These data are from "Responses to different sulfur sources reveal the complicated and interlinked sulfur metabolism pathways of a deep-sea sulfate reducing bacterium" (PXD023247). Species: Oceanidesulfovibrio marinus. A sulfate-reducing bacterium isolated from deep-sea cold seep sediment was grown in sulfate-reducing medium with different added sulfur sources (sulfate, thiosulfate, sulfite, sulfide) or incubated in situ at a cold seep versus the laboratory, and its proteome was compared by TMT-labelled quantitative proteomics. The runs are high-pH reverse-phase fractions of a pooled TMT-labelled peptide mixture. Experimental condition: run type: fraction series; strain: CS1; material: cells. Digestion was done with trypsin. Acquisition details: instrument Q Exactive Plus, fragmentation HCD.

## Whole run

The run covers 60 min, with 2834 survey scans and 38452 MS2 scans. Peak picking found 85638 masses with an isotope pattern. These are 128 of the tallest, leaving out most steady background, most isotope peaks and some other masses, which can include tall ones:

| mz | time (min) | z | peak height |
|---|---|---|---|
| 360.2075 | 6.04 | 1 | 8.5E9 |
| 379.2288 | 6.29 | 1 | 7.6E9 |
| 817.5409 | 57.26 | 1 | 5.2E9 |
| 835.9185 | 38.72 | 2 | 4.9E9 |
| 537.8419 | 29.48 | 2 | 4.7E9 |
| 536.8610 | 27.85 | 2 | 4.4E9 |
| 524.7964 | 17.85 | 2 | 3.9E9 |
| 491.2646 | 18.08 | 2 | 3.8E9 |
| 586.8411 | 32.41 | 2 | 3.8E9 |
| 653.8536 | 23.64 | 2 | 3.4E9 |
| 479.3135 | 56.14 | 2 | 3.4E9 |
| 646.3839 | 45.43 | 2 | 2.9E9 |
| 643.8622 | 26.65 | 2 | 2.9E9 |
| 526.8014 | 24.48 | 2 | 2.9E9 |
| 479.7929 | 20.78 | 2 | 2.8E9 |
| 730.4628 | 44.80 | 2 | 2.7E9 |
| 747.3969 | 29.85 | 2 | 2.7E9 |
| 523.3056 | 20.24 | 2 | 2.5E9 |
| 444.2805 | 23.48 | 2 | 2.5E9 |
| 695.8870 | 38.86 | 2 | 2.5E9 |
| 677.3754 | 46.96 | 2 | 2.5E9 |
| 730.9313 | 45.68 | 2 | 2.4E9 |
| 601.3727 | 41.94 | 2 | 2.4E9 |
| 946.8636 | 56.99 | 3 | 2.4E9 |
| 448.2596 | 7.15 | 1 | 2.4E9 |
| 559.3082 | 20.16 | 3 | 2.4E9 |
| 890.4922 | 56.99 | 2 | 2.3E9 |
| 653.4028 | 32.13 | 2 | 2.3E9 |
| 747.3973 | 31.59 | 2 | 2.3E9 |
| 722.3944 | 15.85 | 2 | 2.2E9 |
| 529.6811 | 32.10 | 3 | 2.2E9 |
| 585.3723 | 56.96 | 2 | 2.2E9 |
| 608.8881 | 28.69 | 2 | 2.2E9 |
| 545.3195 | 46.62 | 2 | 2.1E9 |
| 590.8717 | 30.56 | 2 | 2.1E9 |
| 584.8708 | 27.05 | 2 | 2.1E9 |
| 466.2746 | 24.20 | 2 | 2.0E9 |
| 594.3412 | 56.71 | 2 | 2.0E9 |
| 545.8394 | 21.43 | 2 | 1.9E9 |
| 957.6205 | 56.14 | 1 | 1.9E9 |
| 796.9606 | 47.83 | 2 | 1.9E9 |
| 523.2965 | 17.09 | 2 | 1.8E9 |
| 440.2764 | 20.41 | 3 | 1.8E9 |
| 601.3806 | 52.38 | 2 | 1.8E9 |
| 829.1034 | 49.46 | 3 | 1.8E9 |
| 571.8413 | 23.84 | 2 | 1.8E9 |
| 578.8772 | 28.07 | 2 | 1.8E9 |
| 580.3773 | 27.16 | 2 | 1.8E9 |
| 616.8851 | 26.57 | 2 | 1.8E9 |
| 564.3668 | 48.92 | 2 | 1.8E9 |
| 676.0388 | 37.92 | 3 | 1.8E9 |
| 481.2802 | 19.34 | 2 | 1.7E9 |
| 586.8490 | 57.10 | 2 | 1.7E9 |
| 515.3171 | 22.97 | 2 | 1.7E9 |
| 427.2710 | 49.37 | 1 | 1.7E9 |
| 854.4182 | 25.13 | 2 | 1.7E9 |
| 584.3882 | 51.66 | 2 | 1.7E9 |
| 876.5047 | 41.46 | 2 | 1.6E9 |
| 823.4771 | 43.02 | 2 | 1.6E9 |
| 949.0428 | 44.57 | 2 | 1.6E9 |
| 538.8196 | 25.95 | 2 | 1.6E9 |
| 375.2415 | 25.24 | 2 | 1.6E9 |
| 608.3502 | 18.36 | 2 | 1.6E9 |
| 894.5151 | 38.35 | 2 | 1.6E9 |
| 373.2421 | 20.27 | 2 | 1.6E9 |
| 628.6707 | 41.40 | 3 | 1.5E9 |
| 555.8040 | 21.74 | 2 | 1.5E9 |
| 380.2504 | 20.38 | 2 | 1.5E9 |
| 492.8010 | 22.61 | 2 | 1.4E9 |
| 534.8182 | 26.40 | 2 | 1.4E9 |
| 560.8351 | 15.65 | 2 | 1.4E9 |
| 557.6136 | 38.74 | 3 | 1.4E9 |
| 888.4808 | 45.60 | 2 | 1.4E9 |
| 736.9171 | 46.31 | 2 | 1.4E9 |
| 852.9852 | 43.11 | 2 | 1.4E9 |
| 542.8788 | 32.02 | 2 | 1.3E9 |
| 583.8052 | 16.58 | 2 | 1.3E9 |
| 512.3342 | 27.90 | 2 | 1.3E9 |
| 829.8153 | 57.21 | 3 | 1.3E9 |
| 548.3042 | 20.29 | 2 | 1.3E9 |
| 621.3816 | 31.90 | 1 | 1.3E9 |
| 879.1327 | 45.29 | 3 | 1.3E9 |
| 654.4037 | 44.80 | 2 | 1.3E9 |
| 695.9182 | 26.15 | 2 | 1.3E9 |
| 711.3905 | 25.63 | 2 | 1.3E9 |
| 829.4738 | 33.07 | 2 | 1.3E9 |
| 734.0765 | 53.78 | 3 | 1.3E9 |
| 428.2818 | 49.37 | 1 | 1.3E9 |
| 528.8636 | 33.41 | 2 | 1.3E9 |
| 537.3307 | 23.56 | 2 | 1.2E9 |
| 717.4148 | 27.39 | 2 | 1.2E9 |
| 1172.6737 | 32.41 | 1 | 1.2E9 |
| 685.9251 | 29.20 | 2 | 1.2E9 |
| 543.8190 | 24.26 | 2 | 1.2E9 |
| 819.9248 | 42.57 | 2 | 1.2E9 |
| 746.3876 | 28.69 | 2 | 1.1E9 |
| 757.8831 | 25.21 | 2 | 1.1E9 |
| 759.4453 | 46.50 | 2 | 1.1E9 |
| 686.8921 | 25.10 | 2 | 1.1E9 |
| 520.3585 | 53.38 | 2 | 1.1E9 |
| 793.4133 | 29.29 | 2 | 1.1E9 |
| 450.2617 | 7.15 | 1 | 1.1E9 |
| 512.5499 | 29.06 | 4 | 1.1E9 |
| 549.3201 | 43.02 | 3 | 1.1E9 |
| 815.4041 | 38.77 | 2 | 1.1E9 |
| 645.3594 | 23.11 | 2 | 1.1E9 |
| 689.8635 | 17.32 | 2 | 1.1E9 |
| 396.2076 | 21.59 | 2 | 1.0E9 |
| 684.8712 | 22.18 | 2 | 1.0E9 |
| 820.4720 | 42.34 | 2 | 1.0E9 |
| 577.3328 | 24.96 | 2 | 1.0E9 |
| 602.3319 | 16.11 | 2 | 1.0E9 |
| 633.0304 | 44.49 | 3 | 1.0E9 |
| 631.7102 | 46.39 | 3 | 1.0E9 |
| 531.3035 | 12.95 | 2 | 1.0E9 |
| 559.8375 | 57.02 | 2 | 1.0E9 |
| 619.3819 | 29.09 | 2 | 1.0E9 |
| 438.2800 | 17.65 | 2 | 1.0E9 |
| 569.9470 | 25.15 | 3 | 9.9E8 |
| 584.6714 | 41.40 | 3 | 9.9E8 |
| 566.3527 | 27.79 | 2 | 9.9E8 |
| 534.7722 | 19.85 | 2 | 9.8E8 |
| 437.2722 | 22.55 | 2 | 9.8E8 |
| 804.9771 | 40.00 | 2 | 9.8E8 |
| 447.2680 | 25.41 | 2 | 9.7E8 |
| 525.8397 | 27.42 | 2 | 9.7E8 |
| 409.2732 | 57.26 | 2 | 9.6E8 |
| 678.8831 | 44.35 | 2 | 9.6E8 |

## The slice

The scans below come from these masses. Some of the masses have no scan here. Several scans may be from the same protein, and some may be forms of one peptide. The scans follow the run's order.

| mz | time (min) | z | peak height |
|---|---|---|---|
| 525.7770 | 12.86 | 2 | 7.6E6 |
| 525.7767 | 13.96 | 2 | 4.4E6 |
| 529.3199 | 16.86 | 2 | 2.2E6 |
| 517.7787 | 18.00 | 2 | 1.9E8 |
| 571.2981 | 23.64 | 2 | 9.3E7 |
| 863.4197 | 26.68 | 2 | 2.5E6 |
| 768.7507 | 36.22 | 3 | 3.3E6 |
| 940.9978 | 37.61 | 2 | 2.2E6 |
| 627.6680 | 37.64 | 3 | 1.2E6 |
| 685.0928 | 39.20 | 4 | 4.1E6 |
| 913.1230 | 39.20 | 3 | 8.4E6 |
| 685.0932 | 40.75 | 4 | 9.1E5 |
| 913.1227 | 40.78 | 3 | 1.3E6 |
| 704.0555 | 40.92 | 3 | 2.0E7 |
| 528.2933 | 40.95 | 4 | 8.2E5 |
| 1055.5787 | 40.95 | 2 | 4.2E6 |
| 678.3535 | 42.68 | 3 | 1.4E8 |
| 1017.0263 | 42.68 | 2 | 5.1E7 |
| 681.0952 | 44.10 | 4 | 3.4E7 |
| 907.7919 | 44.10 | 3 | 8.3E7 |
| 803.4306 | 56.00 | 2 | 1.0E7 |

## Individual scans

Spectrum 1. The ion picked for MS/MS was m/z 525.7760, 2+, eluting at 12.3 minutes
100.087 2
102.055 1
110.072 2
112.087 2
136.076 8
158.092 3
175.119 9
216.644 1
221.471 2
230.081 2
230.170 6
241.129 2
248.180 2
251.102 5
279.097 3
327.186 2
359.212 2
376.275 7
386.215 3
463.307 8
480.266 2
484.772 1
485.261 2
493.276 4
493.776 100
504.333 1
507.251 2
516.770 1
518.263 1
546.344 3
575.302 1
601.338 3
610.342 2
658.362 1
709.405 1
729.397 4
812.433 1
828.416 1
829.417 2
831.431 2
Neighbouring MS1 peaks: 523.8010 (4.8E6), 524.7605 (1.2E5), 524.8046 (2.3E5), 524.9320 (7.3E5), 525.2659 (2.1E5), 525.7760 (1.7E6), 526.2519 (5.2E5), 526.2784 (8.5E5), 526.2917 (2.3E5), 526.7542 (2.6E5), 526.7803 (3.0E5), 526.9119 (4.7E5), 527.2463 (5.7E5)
Assigned peaks:
m/z 493.776: precursor-CH4SO^2
m/z 175.119: y1
m/z 230.170: whole tag
m/z 729.397: b5
m/z 601.338: b3
m/z 158.092: y1-NH3
m/z 386.215: y4-CH4SO
m/z 359.212: b1
m/z 112.087: immonium R-NH3
m/z 658.362: b4
m/z 102.055: immonium E
m/z 812.433: b6-CH4SO
m/z 516.770: precursor-H2O^2
Best candidate: (+229.16)-ELEGAM(+15.99)R
Confidence: good
Competing matches: -
From: HAMP domain-containing protein (E8L03_10470, A0ABX6NFI5)

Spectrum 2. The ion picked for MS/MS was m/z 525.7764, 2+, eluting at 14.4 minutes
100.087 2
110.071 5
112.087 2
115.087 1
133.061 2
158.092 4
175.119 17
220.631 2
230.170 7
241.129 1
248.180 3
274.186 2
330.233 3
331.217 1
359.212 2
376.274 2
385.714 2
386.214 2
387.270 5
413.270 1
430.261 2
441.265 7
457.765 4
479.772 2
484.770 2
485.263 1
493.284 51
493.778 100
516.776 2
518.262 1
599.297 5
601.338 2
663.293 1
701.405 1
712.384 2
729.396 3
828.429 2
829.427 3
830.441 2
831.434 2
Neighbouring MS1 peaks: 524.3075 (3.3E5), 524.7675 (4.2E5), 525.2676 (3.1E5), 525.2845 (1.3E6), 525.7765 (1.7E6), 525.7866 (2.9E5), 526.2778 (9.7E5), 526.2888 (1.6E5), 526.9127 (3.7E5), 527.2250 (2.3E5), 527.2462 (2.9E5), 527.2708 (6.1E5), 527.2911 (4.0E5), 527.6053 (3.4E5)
Same precursor as scan 1, but 2 min later. The peaks in common include that scan's b1, b3, b5 and y1.
Assigned peaks:
m/z 493.778: precursor-CH4SO^2
m/z 175.119: y1
m/z 230.170: whole tag
m/z 158.092: y1-NH3
m/z 729.396: b5
m/z 386.214: y4-CH4SO
m/z 516.776: precursor-H2O^2
m/z 112.087: immonium R-NH3
m/z 601.338: b3
m/z 359.212: b1
m/z 701.405: a5
m/z 331.217: a1
Best candidate: (+229.16)-ELEGAM(+15.99)R
Confidence: good
Competing matches: -
From: HAMP domain-containing protein (E8L03_10470, A0ABX6NFI5)

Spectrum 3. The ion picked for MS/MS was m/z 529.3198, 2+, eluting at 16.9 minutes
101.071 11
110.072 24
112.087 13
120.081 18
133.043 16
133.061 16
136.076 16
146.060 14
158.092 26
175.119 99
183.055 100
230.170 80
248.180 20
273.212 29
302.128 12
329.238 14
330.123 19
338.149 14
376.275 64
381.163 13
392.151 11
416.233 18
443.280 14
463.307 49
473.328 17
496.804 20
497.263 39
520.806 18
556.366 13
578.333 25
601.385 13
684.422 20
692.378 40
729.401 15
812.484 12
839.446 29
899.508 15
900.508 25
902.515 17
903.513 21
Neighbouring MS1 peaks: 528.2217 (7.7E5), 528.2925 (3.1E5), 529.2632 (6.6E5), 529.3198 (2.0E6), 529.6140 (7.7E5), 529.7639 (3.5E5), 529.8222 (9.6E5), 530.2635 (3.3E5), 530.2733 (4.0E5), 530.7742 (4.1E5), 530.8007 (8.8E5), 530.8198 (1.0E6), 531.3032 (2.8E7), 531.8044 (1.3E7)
Assigned peaks:
m/z 175.119: y1
m/z 230.170: whole tag
m/z 158.092: y1-NH3
m/z 684.422: b4
m/z 520.806: precursor-NH3^2
m/z 729.401: y6
m/z 443.280: b2
m/z 329.238: b1
m/z 112.087: immonium R-NH3
m/z 556.366: b3
m/z 812.484: b5
m/z 101.071: immonium Q
Best candidate: (+229.16)-VNLQQAR
Confidence: firm
Competing matches: -
From: HAMP domain-containing protein (E8L03_10470, A0ABX6NFI5)

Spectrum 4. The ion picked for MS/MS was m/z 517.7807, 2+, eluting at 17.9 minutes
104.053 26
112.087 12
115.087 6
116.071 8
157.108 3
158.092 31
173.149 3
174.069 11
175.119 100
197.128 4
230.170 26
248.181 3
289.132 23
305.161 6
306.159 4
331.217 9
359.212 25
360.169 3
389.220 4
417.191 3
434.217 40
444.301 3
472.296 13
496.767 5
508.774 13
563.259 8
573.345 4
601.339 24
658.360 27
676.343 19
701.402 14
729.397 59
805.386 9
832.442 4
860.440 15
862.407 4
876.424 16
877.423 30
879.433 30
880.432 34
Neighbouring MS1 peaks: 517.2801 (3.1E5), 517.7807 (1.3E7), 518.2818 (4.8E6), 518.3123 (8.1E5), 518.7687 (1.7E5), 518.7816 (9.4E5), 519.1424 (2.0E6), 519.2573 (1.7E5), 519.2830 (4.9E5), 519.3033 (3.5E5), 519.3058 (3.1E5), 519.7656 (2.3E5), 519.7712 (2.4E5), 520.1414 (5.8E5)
Relative to scan 1, this peptide measures about 15.99 Da lighter. Shared peaks include that scan's b1, b3, b4, b5 and y1.
Assigned peaks:
m/z 175.119: y1
m/z 729.397: b5
m/z 434.217: y4
m/z 158.092: y1-NH3
m/z 658.360: b4
m/z 104.053: immonium M
m/z 230.170: whole tag
m/z 359.212: b1
m/z 601.339: b3
m/z 289.132: y2-NH3
m/z 676.343: y6
m/z 860.440: b6
m/z 701.402: a5
m/z 472.296: b2
m/z 508.774: precursor-H2O^2
m/z 112.087: immonium R-NH3
m/z 331.217: a1
m/z 563.259: y5
m/z 573.345: a3
m/z 832.442: a6
m/z 306.159: y2
m/z 444.301: a2
m/z 417.191: y4-NH3
m/z 157.108: y1-H2O
m/z 360.169: y3-NH3
Best candidate: (+229.16)-ELEGAMR
Confidence: firm
Competing matches: -
From: HAMP domain-containing protein (E8L03_10470, A0ABX6NFI5)

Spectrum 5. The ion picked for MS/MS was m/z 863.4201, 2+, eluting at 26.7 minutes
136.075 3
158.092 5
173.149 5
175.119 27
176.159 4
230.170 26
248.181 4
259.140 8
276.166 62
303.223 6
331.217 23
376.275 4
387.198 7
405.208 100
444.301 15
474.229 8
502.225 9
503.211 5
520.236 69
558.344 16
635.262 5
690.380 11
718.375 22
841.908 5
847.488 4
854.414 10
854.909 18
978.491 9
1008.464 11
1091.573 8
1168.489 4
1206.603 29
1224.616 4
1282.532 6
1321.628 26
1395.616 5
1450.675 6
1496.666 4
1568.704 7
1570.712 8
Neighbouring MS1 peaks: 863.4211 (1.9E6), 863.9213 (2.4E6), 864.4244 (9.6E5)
Assigned peaks:
m/z 405.208: y3
m/z 520.236: y4
m/z 276.166: y2
m/z 1206.603: b8
m/z 175.119: y1
m/z 230.170: whole tag
m/z 1321.628: b9
m/z 331.217: b1
m/z 718.375: b4
m/z 854.909: precursor-NH3^2
m/z 558.344: b3
m/z 444.301: b2
m/z 690.380: a4
m/z 1008.464: y8
m/z 854.414: precursor-H2O^2
m/z 502.225: y4-H2O
m/z 978.491: b6
m/z 1091.573: b7
m/z 259.140: y2-NH3
m/z 387.198: y3-H2O
m/z 1450.675: b10
m/z 303.223: a1
m/z 1282.532: y10
m/z 635.262: y5
m/z 503.211: y4-NH3
m/z 158.092: y1-NH3
m/z 1395.616: y11
m/z 1168.489: y9
m/z 136.075: immonium Y
Best candidate: (+229.16)-TLNC(+57.02)PYIDN(+0.98)ETR
Confidence: firm
Competing matches: -
From: HAMP domain-containing protein (E8L03_10470, A0ABX6NFI5)

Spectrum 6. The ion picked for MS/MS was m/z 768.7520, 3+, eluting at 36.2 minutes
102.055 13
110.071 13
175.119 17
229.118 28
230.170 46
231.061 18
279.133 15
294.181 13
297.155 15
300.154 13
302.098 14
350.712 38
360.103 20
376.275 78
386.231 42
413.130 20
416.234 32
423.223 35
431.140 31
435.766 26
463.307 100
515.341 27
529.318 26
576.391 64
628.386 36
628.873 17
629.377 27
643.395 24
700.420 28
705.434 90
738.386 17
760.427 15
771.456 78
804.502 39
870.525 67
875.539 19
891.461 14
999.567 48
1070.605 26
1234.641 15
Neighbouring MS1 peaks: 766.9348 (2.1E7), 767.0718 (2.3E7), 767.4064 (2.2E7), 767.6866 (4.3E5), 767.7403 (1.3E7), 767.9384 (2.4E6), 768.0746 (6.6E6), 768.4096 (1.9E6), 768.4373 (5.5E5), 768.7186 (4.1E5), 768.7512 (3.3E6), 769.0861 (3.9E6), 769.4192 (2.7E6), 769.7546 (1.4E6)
Assigned peaks:
m/z 463.307: y2
m/z 705.434: y4
m/z 376.275: y1
m/z 771.456: b6
m/z 870.525: b7
m/z 576.391: y3
m/z 999.567: b8
m/z 230.170: whole tag
m/z 804.502: y5
m/z 431.140: internal-EAN(+0.98)D
m/z 229.118: internal-VE
m/z 700.420: b5
m/z 515.341: b3
m/z 1070.605: b9
m/z 643.395: b4
m/z 360.103: internal-N(+0.98)DE
m/z 875.539: y6
m/z 231.061: internal-N(+0.98)D
m/z 1234.641: y9
m/z 302.098: internal-AN(+0.98)D
m/z 300.154: internal-AVE
m/z 102.055: immonium E
Best candidate: (+229.16)-TAIQGAVEAN(+0.98)DEAVELSK(+229.16)
Confidence: good
Competing matches: -
From: HAMP domain-containing protein (E8L03_10470, A0ABX6NFI5)

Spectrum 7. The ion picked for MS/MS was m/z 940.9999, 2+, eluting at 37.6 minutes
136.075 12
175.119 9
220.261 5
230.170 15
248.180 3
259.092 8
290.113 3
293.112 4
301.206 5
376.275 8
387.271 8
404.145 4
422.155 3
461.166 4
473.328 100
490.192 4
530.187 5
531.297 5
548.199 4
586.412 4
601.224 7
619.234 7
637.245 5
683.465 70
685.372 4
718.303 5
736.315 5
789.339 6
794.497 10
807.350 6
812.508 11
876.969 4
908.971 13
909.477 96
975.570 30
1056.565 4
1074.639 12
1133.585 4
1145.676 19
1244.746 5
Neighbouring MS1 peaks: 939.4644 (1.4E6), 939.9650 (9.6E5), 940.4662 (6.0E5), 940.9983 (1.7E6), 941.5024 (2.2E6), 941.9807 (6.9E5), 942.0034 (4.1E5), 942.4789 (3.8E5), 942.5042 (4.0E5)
Assigned peaks:
m/z 473.328: y2
m/z 683.465: y4
m/z 975.570: y6
m/z 1145.676: y8
m/z 230.170: whole tag
m/z 1074.639: y7
m/z 136.075: immonium Y
m/z 812.508: y5
m/z 794.497: y5-H2O
m/z 259.092: b2
m/z 376.275: y1
m/z 619.234: b6-H2O
m/z 789.339: b8-H2O
m/z 807.350: b8
m/z 637.245: b6
m/z 718.303: b7-H2O
m/z 736.315: b7
m/z 1244.746: y9
m/z 404.145: b3-H2O
m/z 461.166: b4-H2O
m/z 586.412: y3
m/z 293.112: internal-EY
m/z 548.199: b5-H2O
m/z 422.155: b3
Best candidate: EEYGSAVAVYEPLPK(+229.16)
Confidence: firm
Competing matches: -
From: HAMP domain-containing protein (E8L03_10470, A0ABX6NFI5)

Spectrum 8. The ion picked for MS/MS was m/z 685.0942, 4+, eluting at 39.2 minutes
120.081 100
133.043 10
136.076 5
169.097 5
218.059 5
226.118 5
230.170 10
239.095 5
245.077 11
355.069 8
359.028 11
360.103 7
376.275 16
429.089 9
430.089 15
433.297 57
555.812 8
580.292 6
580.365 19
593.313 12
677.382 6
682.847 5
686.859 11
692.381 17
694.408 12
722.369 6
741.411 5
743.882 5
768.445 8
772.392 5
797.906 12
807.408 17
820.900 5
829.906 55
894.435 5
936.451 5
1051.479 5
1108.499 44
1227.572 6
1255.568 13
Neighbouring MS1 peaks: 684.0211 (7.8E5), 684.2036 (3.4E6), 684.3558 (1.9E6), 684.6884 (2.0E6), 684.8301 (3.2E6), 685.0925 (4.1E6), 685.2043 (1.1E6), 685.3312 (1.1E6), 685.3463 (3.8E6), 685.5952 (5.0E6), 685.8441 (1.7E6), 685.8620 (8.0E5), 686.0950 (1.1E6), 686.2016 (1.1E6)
Assigned peaks:
m/z 120.081: immonium F
m/z 433.297: y2
m/z 829.906: b13^2
m/z 580.365: y3
m/z 376.275: y1
m/z 694.408: y4
m/z 686.859: b9^2
m/z 230.170: whole tag
m/z 133.043: immonium C(cam)
m/z 555.812: b7^2
m/z 677.382: y4-NH3
m/z 820.900: b13-H2O^2
m/z 218.059: internal-GC(+57.02)
m/z 169.097: internal-PA
m/z 226.118: internal-PAG
m/z 772.392: b12^2
m/z 743.882: b11^2
m/z 894.435: y6-NH3
Best candidate: (+229.16)-LILM(+15.99)HEQFDGGGDPAGC(+57.02)NFGK(+229.16)
Confidence: good
Competing matches: -
From: HAMP domain-containing protein (E8L03_10470, A0ABX6NFI5)

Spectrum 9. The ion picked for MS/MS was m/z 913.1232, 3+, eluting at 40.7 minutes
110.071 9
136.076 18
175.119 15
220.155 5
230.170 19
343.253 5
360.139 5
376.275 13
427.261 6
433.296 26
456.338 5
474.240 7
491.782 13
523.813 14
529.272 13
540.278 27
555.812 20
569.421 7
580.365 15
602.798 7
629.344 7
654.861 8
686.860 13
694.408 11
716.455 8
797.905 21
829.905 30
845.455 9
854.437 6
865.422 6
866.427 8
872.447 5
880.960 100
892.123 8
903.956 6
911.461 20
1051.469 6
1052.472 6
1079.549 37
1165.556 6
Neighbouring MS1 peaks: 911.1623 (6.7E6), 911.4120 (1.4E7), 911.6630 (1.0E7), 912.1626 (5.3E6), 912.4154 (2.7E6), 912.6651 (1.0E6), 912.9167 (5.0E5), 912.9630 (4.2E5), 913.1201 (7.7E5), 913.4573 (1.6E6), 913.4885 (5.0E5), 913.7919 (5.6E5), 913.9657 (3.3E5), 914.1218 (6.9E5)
Same neutral mass as scan 8, at another charge. The peaks in common include scan 8's b7^2, b9^2, b13^2, y1, y2, y3 and y4.
Assigned peaks:
m/z 1079.549: y8
m/z 829.905: b13^2
m/z 540.278: y8^2
m/z 433.296: y2
m/z 555.812: b7^2
m/z 911.461: y6
m/z 230.170: whole tag
m/z 580.365: y3
m/z 376.275: y1
m/z 491.782: b6^2
m/z 686.860: b9^2
m/z 694.408: y4
m/z 110.071: immonium H
m/z 716.455: b4
m/z 629.344: b8^2
m/z 569.421: b3
m/z 854.437: y5
m/z 427.261: b5^2
m/z 456.338: b2
m/z 343.253: b1
Best candidate: (+229.16)-LILM(+15.99)HEQFDGGGDPAGC(+57.02)NFGK(+229.16)
Confidence: firm
Competing matches: -
From: HAMP domain-containing protein (E8L03_10470, A0ABX6NFI5)

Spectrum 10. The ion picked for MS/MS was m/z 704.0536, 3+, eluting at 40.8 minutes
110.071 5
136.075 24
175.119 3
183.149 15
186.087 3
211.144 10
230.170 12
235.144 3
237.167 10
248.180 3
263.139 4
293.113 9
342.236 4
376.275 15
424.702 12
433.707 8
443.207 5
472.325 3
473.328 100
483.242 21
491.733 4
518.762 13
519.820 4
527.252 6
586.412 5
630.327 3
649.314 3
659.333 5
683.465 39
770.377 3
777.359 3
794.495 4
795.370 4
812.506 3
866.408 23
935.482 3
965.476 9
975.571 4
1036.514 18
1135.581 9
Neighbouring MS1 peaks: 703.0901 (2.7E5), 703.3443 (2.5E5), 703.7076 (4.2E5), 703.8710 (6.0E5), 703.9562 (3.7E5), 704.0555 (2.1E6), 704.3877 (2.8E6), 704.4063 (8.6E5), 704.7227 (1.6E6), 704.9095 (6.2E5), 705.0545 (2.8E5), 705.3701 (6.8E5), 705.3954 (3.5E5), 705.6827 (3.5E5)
Compared with scan 7, the neutral mass is about 229.15 Da heavier. Shared peaks include scan 7's y1, y2, y3, y4, y5 and y6. Shifted by that mass: that scan's b6 to 866.408, b7 to 965.476, b8 to 1036.514.
Assigned peaks:
m/z 473.328: y2
m/z 683.465: y4
m/z 136.075: immonium Y
m/z 866.408: b6
m/z 1036.514: b8
m/z 183.149: internal-PL-CO
m/z 376.275: y1
m/z 230.170: whole tag
m/z 237.167: y2^2
m/z 211.144: internal-PL
m/z 1135.581: b9
m/z 965.476: b7
m/z 293.113: internal-EY
m/z 586.412: y3
m/z 975.571: y6
m/z 795.370: b5
m/z 263.139: internal-VY
m/z 342.236: y4^2
m/z 794.495: y5-H2O
m/z 235.144: internal-VY-CO
m/z 812.506: y5
m/z 777.359: b5-H2O
Best candidate: (+229.16)-EEYGSAVAVYEPLPK(+229.16)
Confidence: firm
Competing matches: -
From: HAMP domain-containing protein (E8L03_10470, A0ABX6NFI5)

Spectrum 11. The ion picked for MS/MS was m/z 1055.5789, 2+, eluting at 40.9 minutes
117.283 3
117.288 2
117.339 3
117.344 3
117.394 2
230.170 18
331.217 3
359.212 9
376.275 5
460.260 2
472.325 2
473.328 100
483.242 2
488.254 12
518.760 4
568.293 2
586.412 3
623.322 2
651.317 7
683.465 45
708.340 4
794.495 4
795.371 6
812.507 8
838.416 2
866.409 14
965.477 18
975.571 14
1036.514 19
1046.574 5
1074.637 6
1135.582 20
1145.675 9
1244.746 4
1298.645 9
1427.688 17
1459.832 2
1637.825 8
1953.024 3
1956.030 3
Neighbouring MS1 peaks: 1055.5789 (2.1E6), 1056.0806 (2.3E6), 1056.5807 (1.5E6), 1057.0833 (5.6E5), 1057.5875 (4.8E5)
Same neutral mass as scan 10, in a different charge state and at about the same time. Shared peaks include scan 10's b8, b9, y1, y2, y3, y4, y5 and y6.
Assigned peaks:
m/z 473.328: y2
m/z 683.465: y4
m/z 1135.582: b9
m/z 1036.514: b8
m/z 965.477: b7
m/z 230.170: whole tag
m/z 1427.688: b11
m/z 866.409: b6
m/z 975.571: y6
m/z 488.254: b2
m/z 1298.645: b10
m/z 1145.675: y8
m/z 359.212: b1
m/z 1637.825: b13
m/z 812.507: y5
m/z 651.317: b3
m/z 1074.637: y7
m/z 795.371: b5
m/z 1046.574: precursor-H2O^2
m/z 376.275: y1
m/z 708.340: b4
m/z 794.495: y5-H2O
m/z 1244.746: y9
m/z 586.412: y3
m/z 331.217: a1
m/z 623.322: a3
m/z 460.260: a2
m/z 1459.832: y12
m/z 838.416: a6
Best candidate: (+229.16)-EEYGSAVAVYEPLPK(+229.16)
Confidence: firm
Competing matches: -
From: HAMP domain-containing protein (E8L03_10470, A0ABX6NFI5)

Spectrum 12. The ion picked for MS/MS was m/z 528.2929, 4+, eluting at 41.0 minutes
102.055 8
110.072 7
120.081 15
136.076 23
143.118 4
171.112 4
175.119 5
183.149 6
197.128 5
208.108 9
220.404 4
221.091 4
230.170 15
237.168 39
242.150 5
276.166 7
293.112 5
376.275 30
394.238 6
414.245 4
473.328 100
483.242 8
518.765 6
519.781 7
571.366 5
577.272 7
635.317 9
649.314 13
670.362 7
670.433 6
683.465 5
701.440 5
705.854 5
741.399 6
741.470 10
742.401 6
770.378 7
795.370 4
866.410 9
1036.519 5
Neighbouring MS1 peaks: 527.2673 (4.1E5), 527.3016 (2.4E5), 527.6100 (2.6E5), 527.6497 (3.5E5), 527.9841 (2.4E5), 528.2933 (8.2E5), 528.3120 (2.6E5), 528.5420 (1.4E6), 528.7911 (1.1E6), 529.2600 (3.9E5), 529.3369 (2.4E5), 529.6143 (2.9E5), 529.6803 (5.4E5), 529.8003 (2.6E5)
The same neutral mass as scan 11, at another charge and at about the same time. Shared peaks include scan 11's b5, b6, b8, y1, y2 and y4.
Assigned peaks:
m/z 473.328: y2
m/z 237.168: y2^2
m/z 376.275: y1
m/z 136.076: immonium Y
m/z 230.170: whole tag
m/z 866.410: b6
m/z 102.055: immonium E
m/z 683.465: y4
m/z 242.150: internal-AVA
m/z 293.112: internal-EY
m/z 1036.519: b8
m/z 171.112: internal-AV
m/z 221.091: internal-YG
m/z 795.370: b5
m/z 143.118: internal-AV-CO
Best candidate: (+229.16)-EEYGSAVAVYEPLPK(+229.16)
Confidence: good
Competing matches: -
From: HAMP domain-containing protein (E8L03_10470, A0ABX6NFI5)

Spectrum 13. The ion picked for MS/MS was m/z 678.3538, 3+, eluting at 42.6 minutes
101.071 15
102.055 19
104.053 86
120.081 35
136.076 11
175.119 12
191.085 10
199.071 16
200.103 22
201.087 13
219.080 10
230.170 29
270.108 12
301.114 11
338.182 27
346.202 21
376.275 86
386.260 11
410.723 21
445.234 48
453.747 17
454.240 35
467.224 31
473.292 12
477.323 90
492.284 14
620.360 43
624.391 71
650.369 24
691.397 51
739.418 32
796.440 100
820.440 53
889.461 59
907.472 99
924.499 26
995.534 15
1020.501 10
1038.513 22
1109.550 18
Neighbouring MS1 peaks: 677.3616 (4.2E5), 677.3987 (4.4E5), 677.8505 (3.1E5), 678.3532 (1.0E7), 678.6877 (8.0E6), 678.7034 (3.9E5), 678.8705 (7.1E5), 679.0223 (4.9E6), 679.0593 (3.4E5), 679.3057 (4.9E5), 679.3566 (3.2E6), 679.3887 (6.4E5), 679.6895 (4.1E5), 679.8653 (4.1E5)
Assigned peaks:
m/z 796.440: y5
m/z 907.472: b7
m/z 477.323: y2
m/z 376.275: y1
m/z 104.053: immonium M
m/z 624.391: y3
m/z 889.461: b7-H2O
m/z 820.440: b6
m/z 691.397: b5
m/z 620.360: b4
m/z 120.081: immonium F
m/z 454.240: y6-NH3^2
m/z 739.418: y4
m/z 230.170: whole tag
m/z 924.499: y6
m/z 200.103: internal-AQ
m/z 1038.513: b8
m/z 102.055: immonium E
m/z 1109.550: b9
m/z 453.747: y6-H2O^2
m/z 995.534: y7
m/z 101.071: immonium Q
m/z 201.087: internal-AE
m/z 473.292: b3
m/z 301.114: internal-QGD
m/z 386.260: b2
m/z 1020.501: b8-H2O
m/z 219.080: internal-SM
m/z 191.085: internal-SM-CO
Best candidate: (+229.16)-GVSFAESMAQGDFTK(+229.16)
Confidence: firm
Competing matches: -
From: HAMP domain-containing protein (E8L03_10470, A0ABX6NFI5)

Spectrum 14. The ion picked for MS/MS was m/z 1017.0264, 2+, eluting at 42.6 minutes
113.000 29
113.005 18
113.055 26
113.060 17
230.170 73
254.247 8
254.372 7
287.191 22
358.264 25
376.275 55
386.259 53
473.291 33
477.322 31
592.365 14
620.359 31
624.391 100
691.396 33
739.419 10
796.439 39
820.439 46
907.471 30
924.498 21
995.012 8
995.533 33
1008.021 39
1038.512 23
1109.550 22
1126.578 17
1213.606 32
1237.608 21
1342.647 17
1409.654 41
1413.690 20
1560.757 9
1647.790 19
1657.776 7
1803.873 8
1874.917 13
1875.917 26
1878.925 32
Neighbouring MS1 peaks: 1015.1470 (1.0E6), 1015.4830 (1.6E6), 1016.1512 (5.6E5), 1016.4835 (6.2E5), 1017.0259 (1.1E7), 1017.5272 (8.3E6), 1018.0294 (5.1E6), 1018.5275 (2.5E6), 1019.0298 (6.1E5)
The same neutral mass as scan 13, at another charge and at about the same time. The peaks in common include that scan's b9, y1, y2, y3, y4, y5, y6 and y7.
Assigned peaks:
m/z 624.391: y3
m/z 230.170: whole tag
m/z 376.275: y1
m/z 386.259: b2
m/z 820.439: b6
m/z 1409.654: b12
m/z 1008.021: precursor-H2O^2
m/z 796.439: y5
m/z 995.533: y7
m/z 473.291: b3
m/z 691.396: b5
m/z 1213.606: y9
m/z 477.322: y2
m/z 620.359: b4
m/z 907.471: b7
m/z 358.264: a2
m/z 1038.512: b8
m/z 1109.550: b9
m/z 287.191: b1
m/z 924.498: y6
m/z 1237.608: b10
m/z 1413.690: y11
m/z 1647.790: y13
m/z 1126.578: y8
m/z 1342.647: y10
m/z 592.365: a4
m/z 739.419: y4
m/z 1560.757: y12
m/z 1657.776: b14
Best candidate: (+229.16)-GVSFAESMAQGDFTK(+229.16)
Confidence: firm
Competing matches: -
From: HAMP domain-containing protein (E8L03_10470, A0ABX6NFI5)

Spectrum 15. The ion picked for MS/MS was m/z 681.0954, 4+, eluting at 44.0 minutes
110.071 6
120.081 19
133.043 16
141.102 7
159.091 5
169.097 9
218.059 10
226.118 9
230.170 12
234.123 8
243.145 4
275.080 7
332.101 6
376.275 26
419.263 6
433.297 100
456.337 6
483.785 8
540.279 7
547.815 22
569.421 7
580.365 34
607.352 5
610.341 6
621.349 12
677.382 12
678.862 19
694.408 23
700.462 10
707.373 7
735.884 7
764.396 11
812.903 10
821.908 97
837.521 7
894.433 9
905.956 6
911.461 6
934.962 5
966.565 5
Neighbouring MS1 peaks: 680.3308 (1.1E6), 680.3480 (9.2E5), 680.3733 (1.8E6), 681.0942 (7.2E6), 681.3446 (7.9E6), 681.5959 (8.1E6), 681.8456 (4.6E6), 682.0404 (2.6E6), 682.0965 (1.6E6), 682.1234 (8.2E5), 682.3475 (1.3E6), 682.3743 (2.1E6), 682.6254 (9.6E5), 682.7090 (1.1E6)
Against scan 8, the neutral mass is about 16.00 Da lighter. Recurring here: that scan's y1, y2, y3 and y4. Moved by the same mass, divided by the ion's charge: that scan's b7^2 to 547.815, b9^2 to 678.862, b11^2 to 735.884, b12^2 to 764.396, b13^2 to 821.908.
Assigned peaks:
m/z 433.297: y2
m/z 821.908: b13^2
m/z 580.365: y3
m/z 376.275: y1
m/z 694.408: y4
m/z 547.815: b7^2
m/z 120.081: immonium F
m/z 678.862: b9^2
m/z 133.043: immonium C(cam)
m/z 230.170: whole tag
m/z 621.349: b8^2
m/z 677.382: y4-NH3
m/z 764.396: b12^2
m/z 218.059: internal-GC(+57.02)
m/z 700.462: b4
m/z 812.903: b13-H2O^2
m/z 226.118: internal-PAG
m/z 169.097: internal-PA
m/z 894.433: y6-NH3
m/z 483.785: b6^2
m/z 707.373: b10^2
m/z 275.080: internal-C(+57.02)N
m/z 837.521: b5
m/z 141.102: internal-PA-CO
m/z 735.884: b11^2
m/z 540.279: y8^2
m/z 569.421: b3
m/z 110.071: immonium H
m/z 456.337: b2
m/z 911.461: y6
m/z 332.101: internal-GC(+57.02)N
m/z 419.263: b5^2
m/z 905.956: b15^2
m/z 966.565: b6
Best candidate: (+229.16)-LILMHEQFDGGGDPAGC(+57.02)NFGK(+229.16)
Confidence: firm
Competing matches: -
From: HAMP domain-containing protein (E8L03_10470, A0ABX6NFI5)

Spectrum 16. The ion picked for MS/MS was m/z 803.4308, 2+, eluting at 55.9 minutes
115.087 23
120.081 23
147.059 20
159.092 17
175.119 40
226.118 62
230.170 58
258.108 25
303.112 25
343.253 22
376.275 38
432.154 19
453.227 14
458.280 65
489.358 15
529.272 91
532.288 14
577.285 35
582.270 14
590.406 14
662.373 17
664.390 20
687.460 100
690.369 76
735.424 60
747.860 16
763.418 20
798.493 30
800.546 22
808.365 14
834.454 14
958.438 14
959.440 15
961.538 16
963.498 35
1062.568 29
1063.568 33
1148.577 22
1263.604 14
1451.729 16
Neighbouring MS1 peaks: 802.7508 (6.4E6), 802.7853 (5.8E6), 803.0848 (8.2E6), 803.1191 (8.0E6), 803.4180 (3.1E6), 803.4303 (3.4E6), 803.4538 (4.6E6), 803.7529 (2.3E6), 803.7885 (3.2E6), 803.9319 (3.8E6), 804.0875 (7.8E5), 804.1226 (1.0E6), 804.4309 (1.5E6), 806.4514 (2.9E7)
Assigned peaks:
m/z 458.280: b2
m/z 230.170: whole tag
m/z 175.119: y1
m/z 798.493: b5
m/z 120.081: immonium F
m/z 343.253: b1
m/z 1148.577: y9
m/z 453.227: y3
m/z 1263.604: y10
m/z 808.365: y6
m/z 582.270: y4
Best candidate: (+229.16)-LDILNPEEFMR
Confidence: firm
Competing matches: -
From: HAMP domain-containing protein (E8L03_10470, A0ABX6NFI5)
Further peaks fit a co-eluting peptide: (+229.16)-YVATAPQIFDLWQDPQER, 3+, precursor 802.75. Ions: y4 529.272, b4 664.390, b5 735.424, y7 958.438

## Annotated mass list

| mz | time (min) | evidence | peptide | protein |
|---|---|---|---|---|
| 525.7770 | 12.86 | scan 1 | (+229.16)-ELEGAM(+15.99)R | HAMP domain-containing protein (A0ABX6NFI5) |
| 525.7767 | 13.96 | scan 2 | (+229.16)-ELEGAM(+15.99)R | HAMP domain-containing protein (A0ABX6NFI5) |
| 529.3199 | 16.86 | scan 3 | (+229.16)-VNLQQAR | HAMP domain-containing protein (A0ABX6NFI5) |
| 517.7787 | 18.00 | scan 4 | (+229.16)-ELEGAMR | HAMP domain-containing protein (A0ABX6NFI5) |
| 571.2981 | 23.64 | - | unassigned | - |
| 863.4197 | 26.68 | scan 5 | (+229.16)-TLNC(+57.02)PYIDN(+0.98)ETR | HAMP domain-containing protein (A0ABX6NFI5) |
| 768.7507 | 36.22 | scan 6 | (+229.16)-TAIQGAVEAN(+0.98)DEAVELSK(+229.16) | HAMP domain-containing protein (A0ABX6NFI5) |
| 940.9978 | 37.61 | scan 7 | EEYGSAVAVYEPLPK(+229.16) | HAMP domain-containing protein (A0ABX6NFI5) |
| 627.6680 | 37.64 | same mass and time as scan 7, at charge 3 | EEYGSAVAVYEPLPK(+229.16) | HAMP domain-containing protein (A0ABX6NFI5) |
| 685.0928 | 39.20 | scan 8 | (+229.16)-LILM(+15.99)HEQFDGGGDPAGC(+57.02)NFGK(+229.16) | HAMP domain-containing protein (A0ABX6NFI5) |
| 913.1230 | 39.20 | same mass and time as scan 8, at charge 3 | (+229.16)-LILM(+15.99)HEQFDGGGDPAGC(+57.02)NFGK(+229.16) | HAMP domain-containing protein (A0ABX6NFI5) |
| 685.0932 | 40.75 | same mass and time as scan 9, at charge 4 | (+229.16)-LILM(+15.99)HEQFDGGGDPAGC(+57.02)NFGK(+229.16) | HAMP domain-containing protein (A0ABX6NFI5) |
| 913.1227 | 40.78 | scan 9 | (+229.16)-LILM(+15.99)HEQFDGGGDPAGC(+57.02)NFGK(+229.16) | HAMP domain-containing protein (A0ABX6NFI5) |
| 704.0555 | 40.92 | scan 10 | (+229.16)-EEYGSAVAVYEPLPK(+229.16) | HAMP domain-containing protein (A0ABX6NFI5) |
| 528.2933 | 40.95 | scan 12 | (+229.16)-EEYGSAVAVYEPLPK(+229.16) | HAMP domain-containing protein (A0ABX6NFI5) |
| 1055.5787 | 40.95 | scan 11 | (+229.16)-EEYGSAVAVYEPLPK(+229.16) | HAMP domain-containing protein (A0ABX6NFI5) |
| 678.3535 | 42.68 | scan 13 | (+229.16)-GVSFAESMAQGDFTK(+229.16) | HAMP domain-containing protein (A0ABX6NFI5) |
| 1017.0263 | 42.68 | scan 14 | (+229.16)-GVSFAESMAQGDFTK(+229.16) | HAMP domain-containing protein (A0ABX6NFI5) |
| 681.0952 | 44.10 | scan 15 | (+229.16)-LILMHEQFDGGGDPAGC(+57.02)NFGK(+229.16) | HAMP domain-containing protein (A0ABX6NFI5) |
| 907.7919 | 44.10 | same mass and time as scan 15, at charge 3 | (+229.16)-LILMHEQFDGGGDPAGC(+57.02)NFGK(+229.16) | HAMP domain-containing protein (A0ABX6NFI5) |
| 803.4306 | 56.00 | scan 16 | (+229.16)-LDILNPEEFMR | HAMP domain-containing protein (A0ABX6NFI5) |

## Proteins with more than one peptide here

- Scans 1, 2, 3, 4, 5, 6, 7, 8, 9, 10, 11, 12, 13, 14, 15 and 16: 8 peptides of HAMP domain-containing protein (E8L03_10470, A0ABX6NFI5). These scans cover residues 62-80, 85-106, 119-136, 141-151, 170-190 and 348-362 of its 685 residues.